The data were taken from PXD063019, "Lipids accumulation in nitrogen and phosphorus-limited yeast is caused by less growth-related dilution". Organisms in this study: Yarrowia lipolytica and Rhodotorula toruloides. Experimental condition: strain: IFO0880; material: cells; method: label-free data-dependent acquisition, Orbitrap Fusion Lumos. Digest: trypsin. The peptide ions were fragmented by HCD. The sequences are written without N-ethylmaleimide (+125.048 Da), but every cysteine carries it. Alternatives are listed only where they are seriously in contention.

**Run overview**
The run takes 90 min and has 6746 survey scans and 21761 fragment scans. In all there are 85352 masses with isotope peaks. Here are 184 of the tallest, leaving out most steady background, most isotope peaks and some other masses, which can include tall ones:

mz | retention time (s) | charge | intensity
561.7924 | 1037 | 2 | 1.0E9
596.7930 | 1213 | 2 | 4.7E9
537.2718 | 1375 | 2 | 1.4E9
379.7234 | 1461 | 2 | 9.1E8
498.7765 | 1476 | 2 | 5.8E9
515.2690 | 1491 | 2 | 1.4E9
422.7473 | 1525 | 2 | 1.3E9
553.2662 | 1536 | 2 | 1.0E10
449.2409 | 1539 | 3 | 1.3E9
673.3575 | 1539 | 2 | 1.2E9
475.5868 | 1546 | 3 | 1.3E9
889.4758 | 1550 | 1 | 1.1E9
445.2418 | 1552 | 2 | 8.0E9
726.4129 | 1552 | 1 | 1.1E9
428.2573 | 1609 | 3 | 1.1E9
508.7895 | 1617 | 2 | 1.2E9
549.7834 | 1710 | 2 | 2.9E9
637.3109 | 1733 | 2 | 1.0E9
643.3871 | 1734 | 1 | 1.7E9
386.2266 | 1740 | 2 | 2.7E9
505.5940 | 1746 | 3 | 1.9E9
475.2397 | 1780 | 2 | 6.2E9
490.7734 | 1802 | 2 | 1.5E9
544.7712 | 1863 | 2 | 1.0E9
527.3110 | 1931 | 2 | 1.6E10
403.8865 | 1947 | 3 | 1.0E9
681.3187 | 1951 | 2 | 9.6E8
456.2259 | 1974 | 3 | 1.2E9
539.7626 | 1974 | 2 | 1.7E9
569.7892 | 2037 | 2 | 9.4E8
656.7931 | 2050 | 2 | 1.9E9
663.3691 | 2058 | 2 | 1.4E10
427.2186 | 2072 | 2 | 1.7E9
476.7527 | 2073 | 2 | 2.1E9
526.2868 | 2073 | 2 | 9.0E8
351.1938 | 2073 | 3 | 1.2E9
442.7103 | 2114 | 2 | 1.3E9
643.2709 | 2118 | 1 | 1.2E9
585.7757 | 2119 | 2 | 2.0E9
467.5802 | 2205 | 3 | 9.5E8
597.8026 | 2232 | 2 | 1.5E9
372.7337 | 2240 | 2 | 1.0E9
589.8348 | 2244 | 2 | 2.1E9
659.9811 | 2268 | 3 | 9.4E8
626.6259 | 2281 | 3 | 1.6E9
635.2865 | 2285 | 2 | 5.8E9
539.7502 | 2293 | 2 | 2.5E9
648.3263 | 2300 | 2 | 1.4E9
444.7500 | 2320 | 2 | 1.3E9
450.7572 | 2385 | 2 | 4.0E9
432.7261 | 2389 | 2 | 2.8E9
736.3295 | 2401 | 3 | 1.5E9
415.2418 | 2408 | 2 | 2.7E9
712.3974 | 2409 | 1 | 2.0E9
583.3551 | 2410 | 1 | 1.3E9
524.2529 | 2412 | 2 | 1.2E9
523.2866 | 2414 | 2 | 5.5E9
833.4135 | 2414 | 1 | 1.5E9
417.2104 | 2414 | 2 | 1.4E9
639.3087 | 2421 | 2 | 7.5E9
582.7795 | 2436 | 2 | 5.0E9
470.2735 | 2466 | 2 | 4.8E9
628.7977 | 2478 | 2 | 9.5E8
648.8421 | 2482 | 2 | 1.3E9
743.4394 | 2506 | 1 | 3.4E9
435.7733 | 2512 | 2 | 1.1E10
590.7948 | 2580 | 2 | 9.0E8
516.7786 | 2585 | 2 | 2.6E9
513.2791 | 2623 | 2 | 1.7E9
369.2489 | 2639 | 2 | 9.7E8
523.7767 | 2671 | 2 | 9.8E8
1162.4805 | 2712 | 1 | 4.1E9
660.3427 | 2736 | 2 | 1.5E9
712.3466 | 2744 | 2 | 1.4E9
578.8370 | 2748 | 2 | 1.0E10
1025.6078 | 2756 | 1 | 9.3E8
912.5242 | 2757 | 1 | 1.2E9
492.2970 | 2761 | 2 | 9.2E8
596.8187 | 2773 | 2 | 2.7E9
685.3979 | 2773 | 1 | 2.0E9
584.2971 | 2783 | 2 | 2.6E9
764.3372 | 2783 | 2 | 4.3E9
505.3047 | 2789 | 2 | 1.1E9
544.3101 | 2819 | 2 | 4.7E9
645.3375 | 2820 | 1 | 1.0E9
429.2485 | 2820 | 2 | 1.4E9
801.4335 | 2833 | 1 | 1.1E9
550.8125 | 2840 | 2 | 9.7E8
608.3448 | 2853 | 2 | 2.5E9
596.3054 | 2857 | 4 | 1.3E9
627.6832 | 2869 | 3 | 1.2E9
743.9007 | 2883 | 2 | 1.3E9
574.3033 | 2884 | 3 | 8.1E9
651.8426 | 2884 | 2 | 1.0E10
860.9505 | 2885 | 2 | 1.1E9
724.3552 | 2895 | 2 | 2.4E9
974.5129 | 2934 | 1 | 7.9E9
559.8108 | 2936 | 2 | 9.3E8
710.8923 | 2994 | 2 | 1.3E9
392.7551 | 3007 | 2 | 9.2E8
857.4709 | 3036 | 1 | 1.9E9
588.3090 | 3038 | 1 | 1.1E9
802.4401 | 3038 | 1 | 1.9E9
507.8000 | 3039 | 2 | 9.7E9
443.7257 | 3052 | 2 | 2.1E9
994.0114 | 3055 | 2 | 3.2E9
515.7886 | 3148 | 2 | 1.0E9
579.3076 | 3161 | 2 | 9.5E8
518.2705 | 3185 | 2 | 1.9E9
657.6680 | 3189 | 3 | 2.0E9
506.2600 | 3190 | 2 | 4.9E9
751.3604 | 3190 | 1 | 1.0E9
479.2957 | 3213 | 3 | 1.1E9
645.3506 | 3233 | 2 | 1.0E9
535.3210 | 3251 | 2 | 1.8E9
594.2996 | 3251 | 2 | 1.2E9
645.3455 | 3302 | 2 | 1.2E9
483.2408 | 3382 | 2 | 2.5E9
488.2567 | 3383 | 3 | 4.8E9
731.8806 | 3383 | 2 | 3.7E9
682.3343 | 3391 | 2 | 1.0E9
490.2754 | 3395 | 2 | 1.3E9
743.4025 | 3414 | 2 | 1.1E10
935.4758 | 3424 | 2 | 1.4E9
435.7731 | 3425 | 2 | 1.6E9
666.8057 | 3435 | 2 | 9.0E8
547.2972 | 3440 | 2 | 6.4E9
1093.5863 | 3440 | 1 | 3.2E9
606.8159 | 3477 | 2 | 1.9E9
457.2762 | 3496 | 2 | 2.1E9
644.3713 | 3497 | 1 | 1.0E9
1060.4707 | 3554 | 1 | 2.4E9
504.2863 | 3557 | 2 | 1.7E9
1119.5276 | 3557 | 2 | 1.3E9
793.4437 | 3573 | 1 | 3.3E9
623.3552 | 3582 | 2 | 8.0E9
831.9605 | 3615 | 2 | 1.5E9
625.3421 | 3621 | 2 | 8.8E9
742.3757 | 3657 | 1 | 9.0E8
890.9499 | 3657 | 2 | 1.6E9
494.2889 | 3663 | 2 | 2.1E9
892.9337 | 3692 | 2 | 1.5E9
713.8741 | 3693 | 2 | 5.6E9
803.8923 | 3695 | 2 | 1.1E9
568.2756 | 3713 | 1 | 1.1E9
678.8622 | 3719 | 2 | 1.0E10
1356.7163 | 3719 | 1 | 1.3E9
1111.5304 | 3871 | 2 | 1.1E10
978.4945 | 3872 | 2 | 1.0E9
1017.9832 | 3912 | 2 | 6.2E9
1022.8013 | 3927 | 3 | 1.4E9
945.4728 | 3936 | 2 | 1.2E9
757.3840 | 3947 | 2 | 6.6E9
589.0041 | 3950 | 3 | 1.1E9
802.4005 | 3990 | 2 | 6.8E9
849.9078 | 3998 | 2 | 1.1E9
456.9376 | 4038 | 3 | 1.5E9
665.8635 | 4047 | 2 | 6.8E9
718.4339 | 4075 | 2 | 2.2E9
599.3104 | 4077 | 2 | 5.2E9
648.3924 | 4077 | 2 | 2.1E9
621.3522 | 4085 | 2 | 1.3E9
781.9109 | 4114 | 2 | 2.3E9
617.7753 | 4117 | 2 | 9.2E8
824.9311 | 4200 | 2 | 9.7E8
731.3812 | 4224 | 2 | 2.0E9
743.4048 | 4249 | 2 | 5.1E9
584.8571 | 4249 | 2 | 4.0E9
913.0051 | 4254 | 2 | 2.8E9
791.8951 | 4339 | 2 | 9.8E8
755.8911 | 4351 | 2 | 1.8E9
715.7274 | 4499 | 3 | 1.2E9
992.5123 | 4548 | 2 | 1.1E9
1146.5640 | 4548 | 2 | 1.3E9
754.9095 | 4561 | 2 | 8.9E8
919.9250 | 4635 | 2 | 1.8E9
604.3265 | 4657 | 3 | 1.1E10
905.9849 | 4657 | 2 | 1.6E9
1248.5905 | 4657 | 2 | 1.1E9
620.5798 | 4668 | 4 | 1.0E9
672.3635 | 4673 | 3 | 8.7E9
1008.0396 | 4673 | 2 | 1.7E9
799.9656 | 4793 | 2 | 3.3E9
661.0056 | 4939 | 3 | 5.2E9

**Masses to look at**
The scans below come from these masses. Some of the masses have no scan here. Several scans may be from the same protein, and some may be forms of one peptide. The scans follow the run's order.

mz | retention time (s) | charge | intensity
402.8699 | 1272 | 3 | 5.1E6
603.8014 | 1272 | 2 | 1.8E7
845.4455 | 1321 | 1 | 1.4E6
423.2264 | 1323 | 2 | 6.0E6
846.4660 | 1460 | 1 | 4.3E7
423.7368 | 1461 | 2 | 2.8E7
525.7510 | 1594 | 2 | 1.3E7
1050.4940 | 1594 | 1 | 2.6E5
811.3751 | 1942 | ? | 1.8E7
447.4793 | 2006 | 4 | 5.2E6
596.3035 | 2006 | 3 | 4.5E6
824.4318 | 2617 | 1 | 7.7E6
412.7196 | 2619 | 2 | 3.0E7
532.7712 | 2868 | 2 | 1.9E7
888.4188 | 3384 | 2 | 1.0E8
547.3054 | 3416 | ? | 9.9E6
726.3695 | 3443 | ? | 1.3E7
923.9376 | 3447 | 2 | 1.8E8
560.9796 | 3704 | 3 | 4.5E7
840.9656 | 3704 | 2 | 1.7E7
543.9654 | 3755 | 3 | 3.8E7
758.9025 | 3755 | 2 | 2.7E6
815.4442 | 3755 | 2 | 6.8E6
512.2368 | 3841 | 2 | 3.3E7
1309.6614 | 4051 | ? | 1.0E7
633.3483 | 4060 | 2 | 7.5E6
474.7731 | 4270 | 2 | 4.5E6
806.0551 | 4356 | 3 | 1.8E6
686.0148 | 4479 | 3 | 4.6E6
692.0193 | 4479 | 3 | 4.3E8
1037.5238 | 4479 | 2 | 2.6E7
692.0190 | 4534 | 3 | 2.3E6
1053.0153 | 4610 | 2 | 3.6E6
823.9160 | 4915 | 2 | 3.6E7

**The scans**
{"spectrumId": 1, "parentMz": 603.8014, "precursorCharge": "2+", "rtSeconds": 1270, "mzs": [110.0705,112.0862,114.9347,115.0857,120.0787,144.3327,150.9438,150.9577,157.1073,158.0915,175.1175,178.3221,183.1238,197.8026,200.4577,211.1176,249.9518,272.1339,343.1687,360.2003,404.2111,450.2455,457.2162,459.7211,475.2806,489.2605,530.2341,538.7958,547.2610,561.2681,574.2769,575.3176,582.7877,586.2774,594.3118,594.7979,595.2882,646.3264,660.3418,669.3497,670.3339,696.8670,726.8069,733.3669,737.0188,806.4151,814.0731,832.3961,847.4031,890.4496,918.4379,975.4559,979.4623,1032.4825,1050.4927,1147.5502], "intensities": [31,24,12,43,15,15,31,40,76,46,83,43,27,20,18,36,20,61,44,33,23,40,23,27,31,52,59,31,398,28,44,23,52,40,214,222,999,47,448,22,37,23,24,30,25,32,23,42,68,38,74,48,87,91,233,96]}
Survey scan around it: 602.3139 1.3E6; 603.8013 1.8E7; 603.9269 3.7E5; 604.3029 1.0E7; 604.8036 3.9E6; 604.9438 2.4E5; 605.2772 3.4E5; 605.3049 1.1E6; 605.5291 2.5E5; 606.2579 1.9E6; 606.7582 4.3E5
Peak assignments: immonium R-NH3 112.0862, immonium F 120.0787, y1-H2O 157.1073, y1-NH3 158.0915, y1 175.1175, b2-NH3 211.1176, y3-NH3 272.1339, y4-NH3 343.1687, y4 360.2003, y5-NH3 457.2162, b9++ 459.7211, b5-NH3 530.2341, b5 547.2610, y6 561.2681, parent-H2O++ 594.7979, parent-NH3++ 595.2882, b6 646.3264, y7 660.3418, b7 733.3669, y9 832.3961, b8 847.4031, a9 890.4496, b9 918.4379, b10 975.4559, y10 979.4623, b11 1032.4825, y11 1050.4927
Proposed peptides:
  RAFGDVSNAGGR, 0.99

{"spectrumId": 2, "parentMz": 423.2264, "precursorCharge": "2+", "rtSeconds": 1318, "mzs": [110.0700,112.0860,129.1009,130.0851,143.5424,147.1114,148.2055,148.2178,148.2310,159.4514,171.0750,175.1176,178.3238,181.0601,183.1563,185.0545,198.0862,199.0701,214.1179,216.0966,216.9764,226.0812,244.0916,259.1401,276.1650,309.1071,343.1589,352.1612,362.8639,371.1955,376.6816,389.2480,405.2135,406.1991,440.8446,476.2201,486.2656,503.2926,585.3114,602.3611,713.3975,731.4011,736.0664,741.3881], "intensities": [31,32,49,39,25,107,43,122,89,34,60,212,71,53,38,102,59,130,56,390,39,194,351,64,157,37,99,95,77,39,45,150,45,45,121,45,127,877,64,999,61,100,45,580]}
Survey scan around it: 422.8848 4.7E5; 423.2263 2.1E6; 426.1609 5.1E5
Peak assignments: immonium R-NH3 112.0860, y1 175.1176, internal-VN 214.1179, a2 216.0966, b2-H2O 226.0812, b2 244.0916, y2-NH3 259.1401, y2 276.1650, b3 343.1589, y3 389.2480, y4-NH3 486.2656, y4 503.2926, y5 602.3611, y6 731.4011
Proposed peptides:
  NEVNITR, 0.99

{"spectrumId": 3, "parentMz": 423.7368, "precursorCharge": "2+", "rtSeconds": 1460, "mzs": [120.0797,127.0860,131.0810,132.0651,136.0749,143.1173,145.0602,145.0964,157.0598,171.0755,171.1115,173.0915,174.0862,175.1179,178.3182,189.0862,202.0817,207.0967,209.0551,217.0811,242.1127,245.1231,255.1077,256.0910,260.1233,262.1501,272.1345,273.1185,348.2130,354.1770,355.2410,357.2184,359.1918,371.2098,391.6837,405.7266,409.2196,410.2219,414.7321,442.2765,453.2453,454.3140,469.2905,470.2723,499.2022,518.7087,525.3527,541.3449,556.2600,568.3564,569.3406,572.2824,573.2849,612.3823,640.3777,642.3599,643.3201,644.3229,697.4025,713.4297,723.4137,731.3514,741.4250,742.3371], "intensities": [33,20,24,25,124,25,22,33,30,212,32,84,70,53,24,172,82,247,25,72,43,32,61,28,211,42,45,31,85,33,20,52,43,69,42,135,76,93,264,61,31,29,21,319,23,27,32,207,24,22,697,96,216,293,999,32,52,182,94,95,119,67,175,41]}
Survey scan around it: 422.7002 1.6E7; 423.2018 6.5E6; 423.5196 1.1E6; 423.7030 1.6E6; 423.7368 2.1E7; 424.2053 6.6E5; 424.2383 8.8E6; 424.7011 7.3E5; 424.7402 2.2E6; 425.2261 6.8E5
Peak assignments: internal-VA-CO 143.1173, internal-AT-CO 145.0964, internal-VA 171.1115, internal-AT 173.0915, y2-H2O 189.0862, y2 207.0967, b2-NH3 255.1077, y3-H2O 260.1233, b2 272.1345, b3-NH3 354.1770, y7-H2O++ 357.2184, y4-H2O 359.1918, parent-H2O++ 414.7321, a4 442.2765, b4-NH3 453.2453, internal-RVVV 454.3140, b4 470.2723, a5 541.3449, b5 569.3406, a6 612.3823, b6 640.3777, y7-H2O 713.4297, b7-H2O 723.4137, b7 741.4250
Proposed peptides:
  DRVVVATS, 0.99

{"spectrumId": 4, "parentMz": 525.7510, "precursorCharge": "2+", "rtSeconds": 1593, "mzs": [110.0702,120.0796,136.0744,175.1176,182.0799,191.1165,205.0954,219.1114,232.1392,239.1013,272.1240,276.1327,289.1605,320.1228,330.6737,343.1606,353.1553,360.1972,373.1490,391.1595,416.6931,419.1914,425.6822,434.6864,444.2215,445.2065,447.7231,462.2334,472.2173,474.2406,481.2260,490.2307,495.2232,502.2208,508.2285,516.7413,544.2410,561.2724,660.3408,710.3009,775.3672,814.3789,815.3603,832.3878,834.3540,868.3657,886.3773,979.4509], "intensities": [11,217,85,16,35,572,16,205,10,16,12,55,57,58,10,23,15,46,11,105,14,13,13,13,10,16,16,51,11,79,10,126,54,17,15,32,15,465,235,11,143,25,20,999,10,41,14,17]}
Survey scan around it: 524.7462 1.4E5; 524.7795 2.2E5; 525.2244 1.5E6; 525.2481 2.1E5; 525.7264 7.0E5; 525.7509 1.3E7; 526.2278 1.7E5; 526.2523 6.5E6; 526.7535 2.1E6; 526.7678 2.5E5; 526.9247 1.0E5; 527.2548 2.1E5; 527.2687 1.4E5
Compared with scan 1, this peptide measures about 156.10 Da lighter. Recurring here: that scan's y1, y4, y6, y7, y9 and y10. Moved by the same mass: that scan's b5 to 391.1595 (b4 here), b6 to 490.2307 (b5 here).
Peak assignments: immonium F 120.0796, y1 175.1176, a2 191.1165, internal-FG 205.0954, b2 219.1114, y2 232.1392, internal-GDV 272.1240, b3 276.1327, y3 289.1605, internal-FGD 320.1228, y7++ 330.6737, y4 360.1972, b4-H2O 373.1490, b4 391.1595, y9++ 416.6931, internal-FGDV 419.1914, a5 462.2334, b5-H2O 472.2173, y5 474.2406, y10-H2O++ 481.2260, b5 490.2307, parent-H2O++ 516.7413, y6-NH3 544.2410, y6 561.2724, y7 660.3408, y8 775.3672, y9-H2O 814.3789, y9-NH3 815.3603, y9 832.3878, y10 979.4509
Proposed peptides:
  AFGDVSNAGGR, 0.99

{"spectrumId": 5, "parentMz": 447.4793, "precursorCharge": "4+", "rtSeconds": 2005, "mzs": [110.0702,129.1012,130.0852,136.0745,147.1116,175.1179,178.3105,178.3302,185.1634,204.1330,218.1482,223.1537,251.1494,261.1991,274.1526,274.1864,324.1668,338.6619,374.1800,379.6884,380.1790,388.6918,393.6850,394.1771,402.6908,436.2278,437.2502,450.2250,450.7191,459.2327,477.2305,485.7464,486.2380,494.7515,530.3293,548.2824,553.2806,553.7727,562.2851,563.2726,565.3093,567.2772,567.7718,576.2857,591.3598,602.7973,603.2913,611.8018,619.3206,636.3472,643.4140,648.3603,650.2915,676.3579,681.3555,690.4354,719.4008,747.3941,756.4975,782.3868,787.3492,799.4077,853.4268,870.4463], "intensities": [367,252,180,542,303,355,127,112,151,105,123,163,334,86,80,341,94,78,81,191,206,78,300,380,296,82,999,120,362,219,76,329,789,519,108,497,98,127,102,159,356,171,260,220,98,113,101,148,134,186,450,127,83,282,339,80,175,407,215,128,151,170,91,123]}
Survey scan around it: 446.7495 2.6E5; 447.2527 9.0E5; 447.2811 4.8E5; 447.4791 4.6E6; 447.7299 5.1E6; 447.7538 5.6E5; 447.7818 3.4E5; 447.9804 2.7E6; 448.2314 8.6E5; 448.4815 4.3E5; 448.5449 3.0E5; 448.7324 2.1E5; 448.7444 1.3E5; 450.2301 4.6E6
Peak assignments: immonium H 110.0702, immonium Y 136.0745, y1 175.1179, internal-LH-CO 223.1537, internal-LH 251.1494, y2 274.1864, b8-H2O++ 393.6850, b8-NH3++ 394.1771, b8++ 402.6908, y3 437.2502, b9-H2O++ 450.2250, b9-NH3++ 450.7191, b9++ 459.2327, b10-H2O++ 485.7464, b10-NH3++ 486.2380, b10++ 494.7515, y4-NH3 548.2824, y4 565.3093, b11-H2O++ 567.2772, b11-NH3++ 567.7718, b11++ 576.2857, b12-H2O++ 602.7973, b12-NH3++ 603.2913, b12++ 611.8018, y5-NH3 619.3206, y5 636.3472, b7-NH3 650.2915, y6-NH3 782.3868, b8-NH3 787.3492, y6 799.4077, y7-NH3 853.4268, y7 870.4463
Proposed peptides:
  QLHSSGGHLAYAQYVR, 0.99

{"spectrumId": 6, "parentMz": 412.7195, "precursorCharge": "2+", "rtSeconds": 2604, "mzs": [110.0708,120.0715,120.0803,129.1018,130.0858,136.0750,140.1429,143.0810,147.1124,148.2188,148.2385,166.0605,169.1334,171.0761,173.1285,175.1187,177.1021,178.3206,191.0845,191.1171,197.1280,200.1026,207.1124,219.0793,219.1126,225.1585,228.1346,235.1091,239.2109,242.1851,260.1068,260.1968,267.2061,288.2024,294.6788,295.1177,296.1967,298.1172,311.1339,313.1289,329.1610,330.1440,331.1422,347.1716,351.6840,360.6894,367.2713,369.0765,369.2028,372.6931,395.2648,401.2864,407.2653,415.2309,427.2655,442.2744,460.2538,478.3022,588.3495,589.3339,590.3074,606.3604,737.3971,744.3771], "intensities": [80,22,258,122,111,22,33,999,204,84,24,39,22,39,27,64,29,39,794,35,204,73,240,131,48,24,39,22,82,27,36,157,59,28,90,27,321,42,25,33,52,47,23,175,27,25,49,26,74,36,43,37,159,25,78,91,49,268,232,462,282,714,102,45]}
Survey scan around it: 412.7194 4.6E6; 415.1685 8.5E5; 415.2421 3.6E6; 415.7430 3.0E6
Peak assignments: immonium F 120.0803, y1-H2O 129.1018, y1-NH3 130.0858, y1 147.1124, a2 191.0845, internal-AF-CO 191.1171, internal-QA 200.1026, b2 219.0793, internal-AF 219.1126, y2-H2O 242.1851, internal-MQ 260.1068, y2 260.1968, internal-MQA 331.1422, internal-QAF 347.1716, y6-NH3++ 360.6894, y6++ 369.2028, y3 407.2653, internal-QAFL 460.2538, y4 478.3022, y5-NH3 589.3339, y5 606.3604, y6 737.3971
Proposed peptides:
  SMQAFLK, 0.95

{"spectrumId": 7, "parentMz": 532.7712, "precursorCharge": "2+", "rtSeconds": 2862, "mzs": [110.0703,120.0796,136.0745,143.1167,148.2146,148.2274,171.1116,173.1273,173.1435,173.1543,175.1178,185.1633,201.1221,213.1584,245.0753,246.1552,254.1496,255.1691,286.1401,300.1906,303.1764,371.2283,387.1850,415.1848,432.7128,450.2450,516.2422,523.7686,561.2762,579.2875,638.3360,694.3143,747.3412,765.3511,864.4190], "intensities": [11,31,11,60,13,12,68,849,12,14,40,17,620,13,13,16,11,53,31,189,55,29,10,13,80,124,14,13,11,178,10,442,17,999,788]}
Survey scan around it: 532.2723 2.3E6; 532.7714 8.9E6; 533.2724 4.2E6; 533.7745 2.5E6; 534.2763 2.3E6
Peak assignments: immonium F 120.0796, internal-VA-CO 143.1167, internal-VA 171.1116, a2 173.1273, y1 175.1178, internal-LV-CO 185.1633, b2 201.1221, internal-LV 213.1584, internal-DE 245.0753, y2 246.1552, internal-VAD 286.1401, b3 300.1906, y3 303.1764, b4 371.2283, y8++ 432.7128, y4 450.2450, parent-H2O++ 523.7686, y5-H2O 561.2762, y5 579.2875, y6 694.3143, y7-H2O 747.3412, y7 765.3511, y8 864.4190
Proposed peptides:
  SLVADEFGAR, 0.99

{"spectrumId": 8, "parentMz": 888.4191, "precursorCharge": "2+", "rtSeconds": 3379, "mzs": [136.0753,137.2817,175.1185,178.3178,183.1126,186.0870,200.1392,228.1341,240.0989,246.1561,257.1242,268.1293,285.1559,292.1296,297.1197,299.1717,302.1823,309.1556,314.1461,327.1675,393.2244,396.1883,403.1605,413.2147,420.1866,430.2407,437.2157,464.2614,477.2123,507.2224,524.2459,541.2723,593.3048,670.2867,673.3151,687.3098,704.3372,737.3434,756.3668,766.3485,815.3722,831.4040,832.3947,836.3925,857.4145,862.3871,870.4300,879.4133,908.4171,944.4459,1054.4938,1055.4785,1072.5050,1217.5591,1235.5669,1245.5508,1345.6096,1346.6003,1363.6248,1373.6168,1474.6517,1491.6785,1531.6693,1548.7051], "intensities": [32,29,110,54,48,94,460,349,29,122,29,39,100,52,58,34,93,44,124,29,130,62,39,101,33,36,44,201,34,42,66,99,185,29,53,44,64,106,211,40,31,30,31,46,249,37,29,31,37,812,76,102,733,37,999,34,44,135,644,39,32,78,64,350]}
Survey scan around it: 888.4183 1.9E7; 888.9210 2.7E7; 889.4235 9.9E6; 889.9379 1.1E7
Peak assignments: immonium Y 136.0753, y1 175.1185, internal-GQ 186.0870, a2 200.1392, b2 228.1341, y2 246.1561, internal-QQ 257.1242, b3-NH3 268.1293, b3 285.1559, internal-QY 292.1296, internal-LGQ 299.1717, internal-GQQ 314.1461, y3 393.2244, b4-NH3 396.1883, b4 413.2147, internal-QQY 420.1866, y4 464.2614, internal-GQQY 477.2123, internal-QYQS 507.2224, b5-NH3 524.2459, b5 541.2723, y5 593.3048, y11-H2O++ 673.3151, b6-NH3 687.3098, b6 704.3372, y12-H2O++ 737.3434, y6 756.3668, y13-NH3++ 766.3485, b7-NH3 815.3722, y14++ 831.4040, b7 832.3947, y7 857.4145, parent-H2O++ 879.4133, y8 944.4459, y9-H2O 1054.4938, y9-NH3 1055.4785, y9 1072.5050, y10-H2O 1217.5591, y10 1235.5669, y11-H2O 1345.6096, y11-NH3 1346.6003, y11 1363.6248, y12-NH3 1474.6517, y12 1491.6785, y13-NH3 1531.6693, y13 1548.7051
Proposed peptides:
  NLGQQYQSTYEAFAR, 0.99

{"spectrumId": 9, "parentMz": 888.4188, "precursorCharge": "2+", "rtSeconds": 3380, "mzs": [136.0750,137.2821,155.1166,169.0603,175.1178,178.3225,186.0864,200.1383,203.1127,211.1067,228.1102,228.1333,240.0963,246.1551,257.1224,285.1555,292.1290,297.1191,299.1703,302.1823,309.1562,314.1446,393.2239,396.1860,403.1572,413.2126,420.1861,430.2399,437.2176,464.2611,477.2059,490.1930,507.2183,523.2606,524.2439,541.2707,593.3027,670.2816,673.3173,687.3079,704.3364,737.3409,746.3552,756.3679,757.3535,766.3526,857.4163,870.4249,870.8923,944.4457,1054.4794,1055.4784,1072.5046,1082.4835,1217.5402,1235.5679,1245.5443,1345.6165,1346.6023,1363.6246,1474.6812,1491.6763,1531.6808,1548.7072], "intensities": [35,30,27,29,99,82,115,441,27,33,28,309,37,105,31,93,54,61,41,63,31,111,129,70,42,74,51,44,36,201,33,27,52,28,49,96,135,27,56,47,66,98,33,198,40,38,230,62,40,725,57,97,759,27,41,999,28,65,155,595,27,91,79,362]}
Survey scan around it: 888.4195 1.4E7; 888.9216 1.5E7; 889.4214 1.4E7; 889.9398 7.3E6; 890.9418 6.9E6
Same precursor as scan 8 and at about the same time. The peaks in common include scan 8's y6, y7, y8, y9, y10, y11, y12 and y13.
Peak assignments: immonium Y 136.0750, y1 175.1178, internal-GQ 186.0864, a2 200.1383, b2-NH3 211.1067, b2 228.1333, y2 246.1551, internal-QQ 257.1224, b3 285.1555, internal-QY 292.1290, internal-LGQ 299.1703, internal-GQQ 314.1446, y3 393.2239, b4-NH3 396.1860, b4 413.2126, internal-QQY 420.1861, y4 464.2611, internal-GQQY 477.2059, internal-QYQS 507.2183, b5-H2O 523.2606, b5-NH3 524.2439, b5 541.2707, y5 593.3027, y11-H2O++ 673.3173, b6-NH3 687.3079, b6 704.3364, y12-H2O++ 737.3409, y6 756.3679, y7 857.4163, y8 944.4457, y9-NH3 1055.4784, y9 1072.5046, y10 1235.5679, y11-H2O 1345.6165, y11-NH3 1346.6023, y11 1363.6246, y12 1491.6763, y13-NH3 1531.6808, y13 1548.7072
Proposed peptides:
  NLGQQYQSTYEAFAR, 0.99

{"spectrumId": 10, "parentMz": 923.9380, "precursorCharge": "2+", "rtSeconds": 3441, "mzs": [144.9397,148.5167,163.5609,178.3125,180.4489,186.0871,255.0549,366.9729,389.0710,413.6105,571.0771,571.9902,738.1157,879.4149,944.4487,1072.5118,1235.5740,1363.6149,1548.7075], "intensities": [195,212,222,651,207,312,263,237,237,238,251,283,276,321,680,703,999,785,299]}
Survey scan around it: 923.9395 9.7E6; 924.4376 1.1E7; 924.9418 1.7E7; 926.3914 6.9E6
Compared with scan 8, the neutral mass is about 71.04 Da heavier. Shared peaks include that scan's y8, y9, y10, y11 and y13.
Peak assignments: b2 186.0871, y15-H2O++ 879.4149, y8 944.4487, y9 1072.5118, y10 1235.5740, y11 1363.6149, y13 1548.7075
Proposed peptides:
  ANLGQQYQSTYEAFAR, 0.90

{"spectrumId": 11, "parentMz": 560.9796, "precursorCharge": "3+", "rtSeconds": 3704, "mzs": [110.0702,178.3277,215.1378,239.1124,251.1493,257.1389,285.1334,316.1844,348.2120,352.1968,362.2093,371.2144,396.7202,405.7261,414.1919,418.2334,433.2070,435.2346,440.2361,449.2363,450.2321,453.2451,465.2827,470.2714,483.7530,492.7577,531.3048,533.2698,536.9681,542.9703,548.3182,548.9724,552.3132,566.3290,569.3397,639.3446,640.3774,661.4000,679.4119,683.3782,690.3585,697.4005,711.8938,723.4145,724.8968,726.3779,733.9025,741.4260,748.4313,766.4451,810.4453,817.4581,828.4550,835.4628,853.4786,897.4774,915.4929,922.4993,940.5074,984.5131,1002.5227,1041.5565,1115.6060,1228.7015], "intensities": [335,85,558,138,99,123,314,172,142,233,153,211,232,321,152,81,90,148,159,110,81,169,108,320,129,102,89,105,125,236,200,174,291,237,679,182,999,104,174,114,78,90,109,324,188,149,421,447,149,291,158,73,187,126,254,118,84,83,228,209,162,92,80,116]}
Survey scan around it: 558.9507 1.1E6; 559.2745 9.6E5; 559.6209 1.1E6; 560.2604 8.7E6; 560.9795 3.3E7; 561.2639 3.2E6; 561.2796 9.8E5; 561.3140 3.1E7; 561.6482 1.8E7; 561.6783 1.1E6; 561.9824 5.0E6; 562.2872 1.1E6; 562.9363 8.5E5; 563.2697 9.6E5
Relative to scan 3, the neutral mass is about 834.46 Da heavier. Shared peaks include scan 3's b4, b5, b6 and b7. Moved by the same mass: that scan's y2 to 1041.5565 (y10 here).
Peak assignments: immonium H 110.0702, y2 215.1378, internal-HT 239.1124, internal-LH 251.1493, y3 316.1844, internal-LHT 352.1968, b7-H2O++ 362.2093, b7++ 371.2144, b8-H2O++ 405.7261, y8-H2O++ 418.2334, y4-H2O 435.2346, y4 453.2451, internal-LLHT 465.2827, b4 470.2714, b10-H2O++ 492.7577, y5-H2O 548.3182, b5-NH3 552.3132, y5 566.3290, b5 569.3397, b6 640.3774, y6-H2O 661.4000, y6 679.4119, b13++ 683.3782, b7-H2O 723.4145, b14-H2O++ 724.8968, b14++ 733.9025, b7 741.4260, y7-H2O 748.4313, y7 766.4451, b8-H2O 810.4453, b8 828.4550, y8-H2O 835.4628, y8 853.4786, b9-H2O 897.4774, b9 915.4929, y9-H2O 922.4993, y9 940.5074, b10-H2O 984.5131, b10 1002.5227, y10 1041.5565, b11 1115.6060, b12 1228.7015
Proposed peptides:
  DRVVVATSSSLLHTPV, 0.99

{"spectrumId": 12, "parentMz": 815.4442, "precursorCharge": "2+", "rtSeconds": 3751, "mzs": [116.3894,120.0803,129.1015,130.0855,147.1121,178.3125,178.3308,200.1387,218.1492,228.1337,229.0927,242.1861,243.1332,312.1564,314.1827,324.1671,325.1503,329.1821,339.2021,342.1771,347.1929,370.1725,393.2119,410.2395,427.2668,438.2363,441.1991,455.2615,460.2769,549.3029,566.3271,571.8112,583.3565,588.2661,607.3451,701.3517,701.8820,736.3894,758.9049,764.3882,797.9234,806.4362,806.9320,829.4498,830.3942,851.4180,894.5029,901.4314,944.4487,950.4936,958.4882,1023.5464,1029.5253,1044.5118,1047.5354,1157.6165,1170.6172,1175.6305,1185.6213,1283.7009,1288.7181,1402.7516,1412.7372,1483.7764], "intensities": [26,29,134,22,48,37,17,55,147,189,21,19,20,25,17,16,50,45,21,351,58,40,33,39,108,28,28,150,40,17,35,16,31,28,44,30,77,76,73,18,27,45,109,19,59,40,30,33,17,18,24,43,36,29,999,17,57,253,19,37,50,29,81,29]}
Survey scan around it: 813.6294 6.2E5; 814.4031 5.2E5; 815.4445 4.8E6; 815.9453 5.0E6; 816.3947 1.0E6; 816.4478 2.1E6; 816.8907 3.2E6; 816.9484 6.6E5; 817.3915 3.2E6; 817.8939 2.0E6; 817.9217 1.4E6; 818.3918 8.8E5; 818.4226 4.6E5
Peak assignments: immonium F 120.0803, y1-H2O 129.1015, y1-NH3 130.0855, y1 147.1121, a2 200.1387, y2 218.1492, b2 228.1337, internal-NN 229.0927, internal-LK 242.1861, internal-LE 243.1332, internal-PVD 312.1564, a3 314.1827, b3-H2O 324.1671, b3-NH3 325.1503, y3-H2O 329.1821, b3 342.1771, y3 347.1929, a4 427.2668, b4-NH3 438.2363, internal-PVDE 441.1991, b4 455.2615, y4 460.2769, b5-NH3 566.3271, b5 583.3565, internal-PVDEF 588.2661, y5 607.3451, internal-PVDEFL 701.3517, y12++ 701.8820, y6 736.3894, y13++ 758.9049, parent-H2O++ 806.4362, parent-NH3++ 806.9320, y7 851.4180, b8 894.5029, b9 1023.5464, y9-H2O 1029.5253, y9 1047.5354, y10-H2O 1157.6165, b10 1170.6172, y10 1175.6305, b11 1283.7009, y11 1288.7181, y12 1402.7516, b12 1412.7372, b13 1483.7764
Proposed peptides:
  LNNLKPVDEFLEAK, 0.99

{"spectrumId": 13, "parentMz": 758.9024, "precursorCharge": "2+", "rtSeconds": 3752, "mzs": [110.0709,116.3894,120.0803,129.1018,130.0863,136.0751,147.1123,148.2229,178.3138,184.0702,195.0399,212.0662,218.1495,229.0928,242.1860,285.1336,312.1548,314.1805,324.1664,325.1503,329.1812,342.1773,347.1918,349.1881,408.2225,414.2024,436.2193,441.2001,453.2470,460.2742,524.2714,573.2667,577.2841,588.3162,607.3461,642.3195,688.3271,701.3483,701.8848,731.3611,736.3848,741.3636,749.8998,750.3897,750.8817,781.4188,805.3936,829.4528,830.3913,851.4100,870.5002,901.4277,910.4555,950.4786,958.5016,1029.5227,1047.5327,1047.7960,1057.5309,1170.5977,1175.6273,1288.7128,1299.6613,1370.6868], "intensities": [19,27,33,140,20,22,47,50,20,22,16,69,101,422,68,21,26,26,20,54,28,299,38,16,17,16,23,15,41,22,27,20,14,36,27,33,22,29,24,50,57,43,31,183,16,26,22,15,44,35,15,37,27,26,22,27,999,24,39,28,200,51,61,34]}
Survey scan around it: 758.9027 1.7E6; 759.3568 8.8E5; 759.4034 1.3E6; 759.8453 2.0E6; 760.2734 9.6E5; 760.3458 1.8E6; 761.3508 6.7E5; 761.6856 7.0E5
Relative to scan 12, this peptide measures about 113.08 Da lighter. The two peak together, so the shorter may have broken off the longer in the ion source. Shared peaks include that scan's y4, y5, y6, y7, y9, y10, y11 and y12++. Shifted by that mass: that scan's b3 to 229.0928 (b2 here), b4 to 342.1773 (b3 here), b8 to 781.4188 (b7 here), b9 to 910.4555 (b8 here), b10 to 1057.5309 (b9 here).
Peak assignments: immonium F 120.0803, y1-H2O 129.1018, y1-NH3 130.0863, y1 147.1123, b2-NH3 212.0662, y2 218.1495, b2 229.0928, internal-LK 242.1860, internal-PVD 312.1548, a3 314.1805, b3-H2O 324.1664, b3-NH3 325.1503, y3-H2O 329.1812, b3 342.1773, y3 347.1918, internal-PVDE 441.2001, b4-NH3 453.2470, y4 460.2742, y9++ 524.2714, y10++ 588.3162, y5 607.3461, internal-PVDEFL 701.3483, y12++ 701.8848, y6 736.3848, parent-H2O++ 749.8998, parent-NH3++ 750.3897, b7 781.4188, y7 851.4100, b8 910.4555, y8 950.4786, y9-H2O 1029.5227, y9 1047.5327, b9 1057.5309, b10 1170.5977, y10 1175.6273, y11 1288.7128, b11 1299.6613, b12 1370.6868
Proposed peptides:
  NNLKPVDEFLEAK, 0.99

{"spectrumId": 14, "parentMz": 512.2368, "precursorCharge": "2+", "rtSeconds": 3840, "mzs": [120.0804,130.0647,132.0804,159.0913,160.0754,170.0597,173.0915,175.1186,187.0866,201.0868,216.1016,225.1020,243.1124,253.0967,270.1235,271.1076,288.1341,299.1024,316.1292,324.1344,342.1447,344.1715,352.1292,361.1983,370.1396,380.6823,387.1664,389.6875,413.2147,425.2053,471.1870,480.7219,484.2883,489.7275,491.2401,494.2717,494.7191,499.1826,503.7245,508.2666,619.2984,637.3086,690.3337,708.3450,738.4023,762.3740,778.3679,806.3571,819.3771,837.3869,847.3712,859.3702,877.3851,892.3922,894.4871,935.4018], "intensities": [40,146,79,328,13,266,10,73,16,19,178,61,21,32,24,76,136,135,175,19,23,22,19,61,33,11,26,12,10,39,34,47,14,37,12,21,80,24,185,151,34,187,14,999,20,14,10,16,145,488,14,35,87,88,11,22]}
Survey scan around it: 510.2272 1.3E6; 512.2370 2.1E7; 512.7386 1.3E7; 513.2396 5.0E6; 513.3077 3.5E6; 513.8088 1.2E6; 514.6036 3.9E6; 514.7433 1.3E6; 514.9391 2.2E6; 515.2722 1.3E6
Peak assignments: immonium F 120.0804, immonium W 159.0913, internal-EA-CO 173.0915, y1 175.1186, internal-EA 201.0868, a2 288.1341, b2 316.1292, y2-NH3 344.1715, y2 361.1983, b3 387.1664, y3-NH3 491.2401, parent-NH3++ 503.7245, y3 508.2666, y4-H2O 619.2984, y4 637.3086, y5-H2O 690.3337, y5 708.3450, y6-H2O 819.3771, y6 837.3869
Proposed peptides:
  WEAEFWR, 0.99

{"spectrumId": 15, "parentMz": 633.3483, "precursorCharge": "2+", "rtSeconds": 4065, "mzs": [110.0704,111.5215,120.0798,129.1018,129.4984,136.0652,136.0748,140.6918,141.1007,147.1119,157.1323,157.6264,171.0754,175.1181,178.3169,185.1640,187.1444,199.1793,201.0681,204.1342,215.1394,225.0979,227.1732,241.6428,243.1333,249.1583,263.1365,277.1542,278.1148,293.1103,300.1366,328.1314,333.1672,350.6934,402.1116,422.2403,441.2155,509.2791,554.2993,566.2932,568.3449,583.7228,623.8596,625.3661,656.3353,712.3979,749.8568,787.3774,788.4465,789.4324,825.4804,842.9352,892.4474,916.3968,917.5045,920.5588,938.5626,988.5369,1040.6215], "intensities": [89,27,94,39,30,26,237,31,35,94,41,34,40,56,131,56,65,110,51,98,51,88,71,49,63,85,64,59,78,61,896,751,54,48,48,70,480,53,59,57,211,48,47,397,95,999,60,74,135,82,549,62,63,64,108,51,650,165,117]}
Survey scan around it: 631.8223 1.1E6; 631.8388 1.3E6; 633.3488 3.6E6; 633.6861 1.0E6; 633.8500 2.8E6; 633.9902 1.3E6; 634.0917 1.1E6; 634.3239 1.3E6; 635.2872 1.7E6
Peak assignments: y1-H2O 129.1018, y1 147.1119, internal-LI-CO 199.1793, a1 201.0681, y2 204.1342, internal-LI 227.1732, a2 300.1366, b2 328.1314, internal-PPGIG 422.2403, b3 441.2155, b4 554.2993, y6 568.3449, y7 625.3661, y8 712.3979, y9 825.4804, y10-H2O 920.5588, y10 938.5626
Proposed peptides:
  CVLISGPPGIGK, 0.99

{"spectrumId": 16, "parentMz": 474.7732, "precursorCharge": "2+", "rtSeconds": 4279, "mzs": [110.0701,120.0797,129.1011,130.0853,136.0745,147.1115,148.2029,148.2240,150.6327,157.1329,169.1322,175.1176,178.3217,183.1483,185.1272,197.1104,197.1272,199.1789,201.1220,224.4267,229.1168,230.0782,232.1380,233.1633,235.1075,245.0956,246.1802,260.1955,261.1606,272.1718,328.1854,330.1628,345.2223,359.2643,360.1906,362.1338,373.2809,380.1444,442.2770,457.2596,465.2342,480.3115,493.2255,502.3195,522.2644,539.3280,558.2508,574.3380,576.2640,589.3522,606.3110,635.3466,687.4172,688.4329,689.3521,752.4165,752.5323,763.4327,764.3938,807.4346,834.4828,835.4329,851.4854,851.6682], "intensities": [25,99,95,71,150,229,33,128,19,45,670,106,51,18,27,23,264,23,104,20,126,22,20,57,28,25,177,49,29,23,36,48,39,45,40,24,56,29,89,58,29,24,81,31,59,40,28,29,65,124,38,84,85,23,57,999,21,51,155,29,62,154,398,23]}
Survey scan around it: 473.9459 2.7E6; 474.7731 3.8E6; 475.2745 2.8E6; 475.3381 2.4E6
Peak assignments: y1-H2O 129.1011, y1-NH3 130.0853, immonium Y 136.0745, y1 147.1115, a2 169.1322, b2 197.1272, y2 260.1955, internal-SEL 330.1628, b3 360.1906, internal-YSE-H2O 362.1338, y3 373.2809, internal-YSE 380.1444, internal-YSEL 493.2255, y4 502.3195, b5-H2O 558.2508, b5 576.2640, y5 589.3522, b6 689.3521, y6 752.4165, y7 851.4854
Proposed peptides:
  PVYSELLK, 0.99

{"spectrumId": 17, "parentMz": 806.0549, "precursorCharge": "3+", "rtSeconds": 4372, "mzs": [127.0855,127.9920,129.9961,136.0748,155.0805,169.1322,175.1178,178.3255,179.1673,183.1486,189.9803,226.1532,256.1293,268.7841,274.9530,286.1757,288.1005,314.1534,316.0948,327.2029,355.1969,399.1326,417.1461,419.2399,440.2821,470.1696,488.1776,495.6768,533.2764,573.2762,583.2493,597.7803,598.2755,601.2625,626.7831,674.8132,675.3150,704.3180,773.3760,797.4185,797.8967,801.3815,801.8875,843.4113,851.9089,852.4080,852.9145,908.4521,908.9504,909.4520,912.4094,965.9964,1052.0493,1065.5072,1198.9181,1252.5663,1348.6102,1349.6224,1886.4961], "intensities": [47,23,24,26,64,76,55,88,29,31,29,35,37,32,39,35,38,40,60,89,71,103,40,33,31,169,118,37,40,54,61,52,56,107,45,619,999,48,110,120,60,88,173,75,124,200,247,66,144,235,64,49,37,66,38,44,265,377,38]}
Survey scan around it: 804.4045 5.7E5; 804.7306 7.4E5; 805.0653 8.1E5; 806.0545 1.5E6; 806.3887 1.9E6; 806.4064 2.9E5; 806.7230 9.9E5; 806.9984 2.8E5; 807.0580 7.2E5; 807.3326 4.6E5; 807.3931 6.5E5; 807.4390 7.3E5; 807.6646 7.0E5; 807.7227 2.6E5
Peak assignments: y1 175.1178, internal-TGP 256.1293, internal-TAI 286.1757, a2 288.1005, b2 316.0948, internal-TGPV 355.1969, b3-H2O 399.1326, b3 417.1461, y3 419.2399, b4-H2O 470.1696, b4 488.1776, b5-H2O 583.2493, y10++ 597.7803, b5 601.2625, y12++ 674.8132, y12++ M+1 675.3150, y5 704.3180, y15++ 801.3815, y16++ 851.9089, y16++ M+1 852.4080, y16++ M+2 852.9145, y17++ 908.4521, y7 912.4094, y12 1348.6102, y12 M+1 1349.6224
Proposed peptides:
  SCTAIITGPVPGPGQAHGCPFR, 0.99

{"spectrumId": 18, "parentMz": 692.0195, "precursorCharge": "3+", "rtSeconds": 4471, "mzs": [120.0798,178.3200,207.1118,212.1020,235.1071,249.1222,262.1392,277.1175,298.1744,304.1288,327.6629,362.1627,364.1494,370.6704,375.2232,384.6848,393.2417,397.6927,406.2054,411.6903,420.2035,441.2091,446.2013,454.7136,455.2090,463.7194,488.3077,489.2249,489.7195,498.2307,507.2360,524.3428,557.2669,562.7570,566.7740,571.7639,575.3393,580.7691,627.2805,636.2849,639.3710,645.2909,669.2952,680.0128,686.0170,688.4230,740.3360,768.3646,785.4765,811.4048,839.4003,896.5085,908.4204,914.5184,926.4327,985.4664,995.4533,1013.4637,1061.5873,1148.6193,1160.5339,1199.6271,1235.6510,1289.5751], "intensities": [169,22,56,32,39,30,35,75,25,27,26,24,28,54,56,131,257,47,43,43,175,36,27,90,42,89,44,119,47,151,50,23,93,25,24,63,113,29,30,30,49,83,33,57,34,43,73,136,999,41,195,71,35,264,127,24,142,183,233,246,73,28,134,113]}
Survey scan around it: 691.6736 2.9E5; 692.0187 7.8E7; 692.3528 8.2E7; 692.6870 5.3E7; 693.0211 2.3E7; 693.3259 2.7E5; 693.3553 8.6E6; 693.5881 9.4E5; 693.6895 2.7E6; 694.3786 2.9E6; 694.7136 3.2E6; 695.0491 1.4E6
Peak assignments: immonium F 120.0798, internal-SF-CO 207.1118, internal-PN 212.1020, internal-SF 235.1071, internal-FE-CO 249.1222, y2 262.1392, internal-FE 277.1175, internal-PLS 298.1744, b6++ 327.6629, internal-SFE 364.1494, y3 375.2232, b7++ 384.6848, y7++ 393.2417, b8-NH3++ 411.6903, b8++ 420.2035, b9-H2O++ 454.7136, b9-NH3++ 455.2090, b9++ 463.7194, y4 488.3077, b10-H2O++ 498.2307, b10++ 507.2360, internal-PLSLL 524.3428, b5 557.2669, b11-H2O++ 571.7639, y5 575.3393, b11++ 580.7691, b12-H2O++ 636.2849, internal-PLSLLD 639.3710, b12++ 645.2909, parent-H2O+++ 686.0170, y6 688.4230, b7 768.3646, y7 785.4765, a8 811.4048, b8 839.4003, y8-H2O 896.5085, b9-H2O 908.4204, y8 914.5184, b9 926.4327, a10 985.4664, b10-H2O 995.4533, b10 1013.4637, y9 1061.5873, y10 1148.6193, b11 1160.5339, y11 1235.6510, b12 1289.5751
Proposed peptides:
  VGRDEPNASSFEPLSLLDK, 0.99

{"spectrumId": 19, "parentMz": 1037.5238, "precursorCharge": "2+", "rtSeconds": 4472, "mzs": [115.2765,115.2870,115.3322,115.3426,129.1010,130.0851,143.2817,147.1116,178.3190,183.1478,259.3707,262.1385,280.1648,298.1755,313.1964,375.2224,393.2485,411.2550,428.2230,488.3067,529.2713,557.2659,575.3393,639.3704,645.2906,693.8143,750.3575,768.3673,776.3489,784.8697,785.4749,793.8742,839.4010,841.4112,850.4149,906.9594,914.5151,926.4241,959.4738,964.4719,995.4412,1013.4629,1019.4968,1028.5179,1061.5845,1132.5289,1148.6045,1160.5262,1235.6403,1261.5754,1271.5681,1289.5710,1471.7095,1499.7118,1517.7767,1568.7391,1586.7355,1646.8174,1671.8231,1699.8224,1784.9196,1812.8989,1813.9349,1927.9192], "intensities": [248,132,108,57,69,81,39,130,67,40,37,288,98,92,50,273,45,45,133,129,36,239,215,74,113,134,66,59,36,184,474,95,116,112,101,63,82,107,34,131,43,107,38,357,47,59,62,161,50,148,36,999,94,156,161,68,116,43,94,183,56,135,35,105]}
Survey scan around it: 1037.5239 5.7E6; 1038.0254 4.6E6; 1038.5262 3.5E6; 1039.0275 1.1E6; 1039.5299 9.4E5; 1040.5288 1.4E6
Same neutral mass as scan 18, in a different charge state and at about the same time. Recurring here: scan 18's y3, y4, y5, y7, y8, y9, y10 and y11.
Peak assignments: a2 129.1010, y1-NH3 130.0851, y1 147.1116, y2 262.1385, internal-PLS-H2O 280.1648, internal-PLS 298.1755, b3 313.1964, y3 375.2224, b4 428.2230, y4 488.3067, a5 529.2713, b5 557.2659, y5 575.3393, internal-PLSLLD 639.3704, b12++ 645.2906, b13++ 693.8143, b14++ 750.3575, b7 768.3673, b15-H2O++ 784.8697, y7 785.4749, b15++ 793.8742, b8 839.4010, b16-H2O++ 841.4112, b16++ 850.4149, b17++ 906.9594, y8 914.5151, b9 926.4241, y17++ 959.4738, b18++ 964.4719, b10-H2O 995.4412, b10 1013.4629, parent-H2O++ 1028.5179, y9 1061.5845, a11 1132.5289, y10 1148.6045, b11 1160.5262, y11 1235.6403, a12 1261.5754, b12-H2O 1271.5681, b12 1289.5710, a14 1471.7095, b14 1499.7118, y14 1517.7767, b15-H2O 1568.7391, b15 1586.7355, y15 1646.8174, a16 1671.8231, b16 1699.8224, a17 1784.9196, b17 1812.8989, b18 1927.9192
Proposed peptides:
  VGRDEPNASSFEPLSLLDK, 0.99

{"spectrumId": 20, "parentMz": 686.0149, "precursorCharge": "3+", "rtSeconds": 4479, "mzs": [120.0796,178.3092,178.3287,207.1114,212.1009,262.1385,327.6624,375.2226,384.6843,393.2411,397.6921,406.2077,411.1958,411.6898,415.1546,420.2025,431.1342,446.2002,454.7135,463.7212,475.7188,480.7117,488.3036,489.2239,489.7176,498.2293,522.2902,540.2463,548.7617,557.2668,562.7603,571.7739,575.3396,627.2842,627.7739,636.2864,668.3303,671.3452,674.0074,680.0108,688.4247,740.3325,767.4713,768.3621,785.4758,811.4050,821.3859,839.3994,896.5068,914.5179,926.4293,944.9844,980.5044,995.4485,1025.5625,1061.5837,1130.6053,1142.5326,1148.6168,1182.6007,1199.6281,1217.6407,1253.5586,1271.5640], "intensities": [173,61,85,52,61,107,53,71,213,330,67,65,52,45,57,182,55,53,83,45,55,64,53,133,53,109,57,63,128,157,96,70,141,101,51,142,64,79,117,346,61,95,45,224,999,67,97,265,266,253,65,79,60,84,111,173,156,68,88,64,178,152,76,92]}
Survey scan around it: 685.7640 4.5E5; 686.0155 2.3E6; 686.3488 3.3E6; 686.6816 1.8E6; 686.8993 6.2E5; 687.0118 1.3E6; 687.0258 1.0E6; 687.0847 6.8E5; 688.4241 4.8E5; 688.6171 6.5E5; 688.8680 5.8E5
Compared with scan 19, the neutral mass is about 18.01 Da lighter. The peaks in common include that scan's b9, y2, y3, y4, y5, y7, y8 and y9. Shifted by that mass, divided by the ion's charge: scan 19's b10 to 995.4485, b12 to 1271.5640, b12++ to 636.2864, y10 to 1130.6053, y11 to 1217.6407.
Peak assignments: immonium F 120.0796, internal-PN 212.1009, y2 262.1385, b6++ 327.6624, y3 375.2226, b7++ 384.6843, y7++ 393.2411, b4-NH3 411.1958, b8-NH3++ 411.6898, b8++ 420.2025, b9-H2O++ 454.7135, b9++ 463.7212, y4 488.3036, b10-H2O++ 489.2239, b10-NH3++ 489.7176, b10++ 498.2293, y9-H2O++ 522.2902, b5-NH3 540.2463, b5 557.2668, b11-H2O++ 562.7603, y5 575.3396, b12-H2O++ 627.2842, b12-NH3++ 627.7739, b12++ 636.2864, parent-H2O+++ 680.0108, y6 688.4247, y7-H2O 767.4713, b7 768.3621, y7 785.4758, a8 811.4050, b8-H2O 821.3859, b8 839.3994, y8-H2O 896.5068, y8 914.5179, b9 926.4293, b10 995.4485, y9 1061.5837, y10 1130.6053, y11-H2O 1199.6281, y11 1217.6407, b12-H2O 1253.5586, b12 1271.5640
Proposed peptides:
  VGRDEPNASS[-18.0106]FEPLSLLDK, 0.75
  VGRDEPNAS[-18.0106]SFEPLSLLDK, 0.10

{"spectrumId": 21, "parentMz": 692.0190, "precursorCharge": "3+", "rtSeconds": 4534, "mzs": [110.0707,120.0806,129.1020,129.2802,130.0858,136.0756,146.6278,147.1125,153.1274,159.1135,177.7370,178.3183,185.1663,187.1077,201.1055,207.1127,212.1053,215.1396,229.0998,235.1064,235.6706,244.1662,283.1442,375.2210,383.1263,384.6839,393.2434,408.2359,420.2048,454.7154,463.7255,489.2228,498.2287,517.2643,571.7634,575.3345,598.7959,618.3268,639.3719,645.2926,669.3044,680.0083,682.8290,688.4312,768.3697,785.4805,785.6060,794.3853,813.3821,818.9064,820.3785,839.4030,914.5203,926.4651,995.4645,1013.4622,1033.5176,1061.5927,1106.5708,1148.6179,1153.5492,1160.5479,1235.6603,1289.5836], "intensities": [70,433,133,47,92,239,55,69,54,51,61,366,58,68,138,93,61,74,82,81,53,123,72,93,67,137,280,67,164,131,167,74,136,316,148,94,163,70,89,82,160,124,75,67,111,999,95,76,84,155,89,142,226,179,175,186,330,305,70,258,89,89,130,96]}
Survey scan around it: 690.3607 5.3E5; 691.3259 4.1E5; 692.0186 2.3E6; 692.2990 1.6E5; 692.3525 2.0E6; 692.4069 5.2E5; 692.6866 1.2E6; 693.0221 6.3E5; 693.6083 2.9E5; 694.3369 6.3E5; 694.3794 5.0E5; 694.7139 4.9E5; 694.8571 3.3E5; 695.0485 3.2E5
The same precursor as scan 18. Recurring here: that scan's y5, y6, y7, y7++, y8, y9, y10 and y11.
Peak assignments: immonium F 120.0806, a2 129.1020, y1-NH3 130.0858, y1 147.1125, internal-SF-CO 207.1127, internal-PN 212.1053, internal-SF 235.1064, y3 375.2210, b7++ 384.6839, y7++ 393.2434, b8++ 420.2048, b9-H2O++ 454.7154, b9++ 463.7255, b10-H2O++ 498.2287, b11-H2O++ 571.7634, y5 575.3345, y11++ 618.3268, internal-PLSLLD 639.3719, b12++ 645.2926, y6 688.4312, b7 768.3697, y7 785.4805, b8 839.4030, y8 914.5203, b10-H2O 995.4645, b10 1013.4622, y9 1061.5927, y10 1148.6179, b11 1160.5479, y11 1235.6603, b12 1289.5836
Proposed peptides:
  VGRDEPNASSFEPLSLLDK, 0.99

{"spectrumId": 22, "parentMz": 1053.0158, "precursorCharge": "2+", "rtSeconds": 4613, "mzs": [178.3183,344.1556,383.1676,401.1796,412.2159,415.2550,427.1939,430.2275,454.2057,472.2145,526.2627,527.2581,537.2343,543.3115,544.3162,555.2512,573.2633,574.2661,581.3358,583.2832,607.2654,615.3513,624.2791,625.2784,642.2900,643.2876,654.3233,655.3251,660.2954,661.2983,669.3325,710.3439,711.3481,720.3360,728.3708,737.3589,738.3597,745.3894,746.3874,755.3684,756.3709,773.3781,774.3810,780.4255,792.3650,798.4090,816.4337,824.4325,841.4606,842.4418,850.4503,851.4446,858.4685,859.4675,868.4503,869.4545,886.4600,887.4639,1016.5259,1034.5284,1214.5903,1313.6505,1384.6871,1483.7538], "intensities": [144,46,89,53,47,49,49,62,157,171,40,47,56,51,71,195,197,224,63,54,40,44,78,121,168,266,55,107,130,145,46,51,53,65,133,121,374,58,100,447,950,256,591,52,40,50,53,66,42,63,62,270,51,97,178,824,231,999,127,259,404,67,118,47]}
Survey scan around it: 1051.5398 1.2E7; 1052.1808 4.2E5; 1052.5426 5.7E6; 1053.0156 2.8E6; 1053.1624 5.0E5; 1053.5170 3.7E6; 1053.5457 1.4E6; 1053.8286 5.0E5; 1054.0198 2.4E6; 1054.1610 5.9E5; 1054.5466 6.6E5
Peak assignments: b7 792.3650, y10 1214.5903, y11 1313.6505, y12 1384.6871, y13 1483.7538
Proposed peptides:
  TEYDLVAVPLTNGNWQER, 0.50
  RCPPPPPPSRSPPAHSSGR, 0.15

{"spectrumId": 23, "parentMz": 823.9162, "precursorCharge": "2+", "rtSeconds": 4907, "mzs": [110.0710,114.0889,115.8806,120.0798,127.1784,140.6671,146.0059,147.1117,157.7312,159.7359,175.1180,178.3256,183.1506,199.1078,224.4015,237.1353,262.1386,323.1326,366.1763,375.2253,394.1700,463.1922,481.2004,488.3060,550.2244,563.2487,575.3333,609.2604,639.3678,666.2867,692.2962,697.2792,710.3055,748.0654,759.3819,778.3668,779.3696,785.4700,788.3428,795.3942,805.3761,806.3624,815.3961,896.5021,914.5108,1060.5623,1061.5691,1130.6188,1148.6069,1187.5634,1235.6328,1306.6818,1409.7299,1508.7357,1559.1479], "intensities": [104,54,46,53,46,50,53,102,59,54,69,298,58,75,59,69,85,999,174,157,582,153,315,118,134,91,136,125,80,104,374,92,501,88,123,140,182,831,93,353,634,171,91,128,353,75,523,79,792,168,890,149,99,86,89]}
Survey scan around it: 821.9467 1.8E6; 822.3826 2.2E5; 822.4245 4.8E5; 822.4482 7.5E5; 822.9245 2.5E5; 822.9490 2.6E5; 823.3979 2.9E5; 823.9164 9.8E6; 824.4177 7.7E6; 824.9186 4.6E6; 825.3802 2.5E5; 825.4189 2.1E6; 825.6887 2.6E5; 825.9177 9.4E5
Relative to scan 19, the neutral mass is about 427.22 Da lighter. Recurring here: that scan's y3, y4, y5, y7, y8, y9, y10 and y11.
Peak assignments: immonium F 120.0798, y1 147.1117, a2 199.1078, y2 262.1386, b3-H2O 323.1326, y3 375.2253, b4-H2O 394.1700, b5-H2O 481.2004, y4 488.3060, y5 575.3333, internal-PLSLLD 639.3678, y14++ 759.3819, y7 785.4700, parent-NH3++ 815.3961, y8-H2O 896.5021, y8 914.5108, y9 1061.5691, y10-H2O 1130.6188, y10 1148.6069, y11 1235.6328, y12 1306.6818
Proposed peptides:
  EPNASSFEPLSLLDK, 0.99

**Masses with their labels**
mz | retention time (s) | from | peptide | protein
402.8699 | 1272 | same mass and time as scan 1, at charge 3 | RAFGDVSNAGGR | BY PROTMAP: gi|472585584|gb|EMS23135.1| G2/mitotic-specific cyclin 3/4 [Rhodosporidium toruloides NP11] gi|647400732|emb|CDR46453.1| RHTO0S12e04610g1_1 [Rhodosporidium toruloides] (A0A0K3CNT9)
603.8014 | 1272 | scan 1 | RAFGDVSNAGGR | BY PROTMAP: gi|472585584|gb|EMS23135.1| G2/mitotic-specific cyclin 3/4 [Rhodosporidium toruloides NP11] gi|647400732|emb|CDR46453.1| RHTO0S12e04610g1_1 [Rhodosporidium toruloides] (A0A0K3CNT9)
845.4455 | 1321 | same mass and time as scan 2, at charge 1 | NEVNITR | Protein arginine N-methyltransferase (A0A061AKZ8)
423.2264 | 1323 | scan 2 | NEVNITR | Protein arginine N-methyltransferase (A0A061AKZ8)
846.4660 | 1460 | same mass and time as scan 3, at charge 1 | DRVVVATS | 5-methyltetrahydropteroyltriglutamate--homocysteine S-methyltransferase (A0A2T0A131)
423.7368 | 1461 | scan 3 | DRVVVATS | 5-methyltetrahydropteroyltriglutamate--homocysteine S-methyltransferase (A0A2T0A131)
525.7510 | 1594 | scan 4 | AFGDVSNAGGR | BY PROTMAP: gi|472585584|gb|EMS23135.1| G2/mitotic-specific cyclin 3/4 [Rhodosporidium toruloides NP11] gi|647400732|emb|CDR46453.1| RHTO0S12e04610g1_1 [Rhodosporidium toruloides] (A0A0K3CNT9)
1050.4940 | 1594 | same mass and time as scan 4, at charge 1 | AFGDVSNAGGR | BY PROTMAP: gi|472585584|gb|EMS23135.1| G2/mitotic-specific cyclin 3/4 [Rhodosporidium toruloides NP11] gi|647400732|emb|CDR46453.1| RHTO0S12e04610g1_1 [Rhodosporidium toruloides] (A0A0K3CNT9)
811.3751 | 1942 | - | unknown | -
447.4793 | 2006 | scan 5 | QLHSSGGHLAYAQYVR | Protein arginine N-methyltransferase (A0A061AKZ8)
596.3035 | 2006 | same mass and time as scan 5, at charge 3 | QLHSSGGHLAYAQYVR | Protein arginine N-methyltransferase (A0A061AKZ8)
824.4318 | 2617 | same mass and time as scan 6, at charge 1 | SMQAFLK | Protein arginine N-methyltransferase (A0A061AKZ8)
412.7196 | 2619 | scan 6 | SMQAFLK | Protein arginine N-methyltransferase (A0A061AKZ8)
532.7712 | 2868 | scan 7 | SLVADEFGAR | chitin synthase (A0A0K3CC35)
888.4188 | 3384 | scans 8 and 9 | NLGQQYQSTYEAFAR | 5-methyltetrahydropteroyltriglutamate--homocysteine S-methyltransferase (A0A2T0A131)
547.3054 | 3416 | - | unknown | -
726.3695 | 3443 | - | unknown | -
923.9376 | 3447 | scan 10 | ANLGQQYQSTYEAFAR | 5-methyltetrahydropteroyltriglutamate--homocysteine S-methyltransferase (A0A2T0A131)
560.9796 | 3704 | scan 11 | DRVVVATSSSLLHTPV | 5-methyltetrahydropteroyltriglutamate--homocysteine S-methyltransferase (A0A2T0A131)
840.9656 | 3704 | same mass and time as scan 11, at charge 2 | DRVVVATSSSLLHTPV | 5-methyltetrahydropteroyltriglutamate--homocysteine S-methyltransferase (A0A2T0A131)
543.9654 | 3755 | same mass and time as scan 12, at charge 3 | LNNLKPVDEFLEAK | 5-methyltetrahydropteroyltriglutamate--homocysteine S-methyltransferase (A0A2T0A131)
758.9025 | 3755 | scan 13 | NNLKPVDEFLEAK | 5-methyltetrahydropteroyltriglutamate--homocysteine S-methyltransferase (A0A2T0A131)
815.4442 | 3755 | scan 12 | LNNLKPVDEFLEAK | 5-methyltetrahydropteroyltriglutamate--homocysteine S-methyltransferase (A0A2T0A131)
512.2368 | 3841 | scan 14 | WEAEFWR | Protein arginine N-methyltransferase (A0A061AKZ8)
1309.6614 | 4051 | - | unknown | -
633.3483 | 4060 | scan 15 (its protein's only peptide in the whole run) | CVLISGPPGIGK | Replication factor C subunit 1 (A0A2T0A8I2) (rests on one peptide)
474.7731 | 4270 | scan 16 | PVYSELLK | 5-methyltetrahydropteroyltriglutamate--homocysteine S-methyltransferase (A0A2T0A131)
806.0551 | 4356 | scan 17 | SCTAIITGPVPGPGQAHGCPFR | chitin synthase (A0A0K3CC35)
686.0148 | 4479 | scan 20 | VGRDEPNASS[-18.0106]FEPLSLLDK (site uncertain) | 5-methyltetrahydropteroyltriglutamate--homocysteine S-methyltransferase (A0A2T0A131)
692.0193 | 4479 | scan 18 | VGRDEPNASSFEPLSLLDK | 5-methyltetrahydropteroyltriglutamate--homocysteine S-methyltransferase (A0A2T0A131)
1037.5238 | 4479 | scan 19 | VGRDEPNASSFEPLSLLDK | 5-methyltetrahydropteroyltriglutamate--homocysteine S-methyltransferase (A0A2T0A131)
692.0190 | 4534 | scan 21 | VGRDEPNASSFEPLSLLDK | 5-methyltetrahydropteroyltriglutamate--homocysteine S-methyltransferase (A0A2T0A131)
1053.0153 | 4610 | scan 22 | TEYDLVAVPLTNGNWQER (uncertain) | Protein arginine N-methyltransferase (A0A061AKZ8), if the peptide is right
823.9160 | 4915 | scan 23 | EPNASSFEPLSLLDK | 5-methyltetrahydropteroyltriglutamate--homocysteine S-methyltransferase (A0A2T0A131)

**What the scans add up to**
- Scans 1 and 4: 2 peptides of BY PROTMAP: gi|472585584|gb|EMS23135.1| G2/mitotic-specific cyclin 3/4 [Rhodosporidium toruloides NP11] gi|647400732|emb|CDR46453.1| RHTO0S12e04610g1_1 [Rhodosporidium toruloides] (FGENESH: predicted gene_14.74, A0A0K3CNT9). These scans cover residues 80-91 of its 606 residues.
- Scans 2, 5, 6 and 14: 4 peptides of Protein arginine N-methyltransferase (RHTO0S_03e07250g, A0A061AKZ8). These scans cover residues 139-145, 153-159, 337-343 and 360-375 of its 836 residues. Scan 22 may belong here too.
- Scans 3, 8, 9, 10, 11, 12, 13, 16, 18, 19, 20, 21 and 23: 9 peptides of 5-methyltetrahydropteroyltriglutamate--homocysteine S-methyltransferase (AAT19DRAFT_9825, A0A2T0A131). These scans cover residues 136-149, 171-189, 192-199, 222-237 and 325-340 of its 767 residues.
- Scans 7 and 17: 2 peptides of chitin synthase (FGENESH: predicted gene_6.57, A0A0K3CC35). These scans cover residues 1118-1127 and 1271-1292 of its 1416 residues.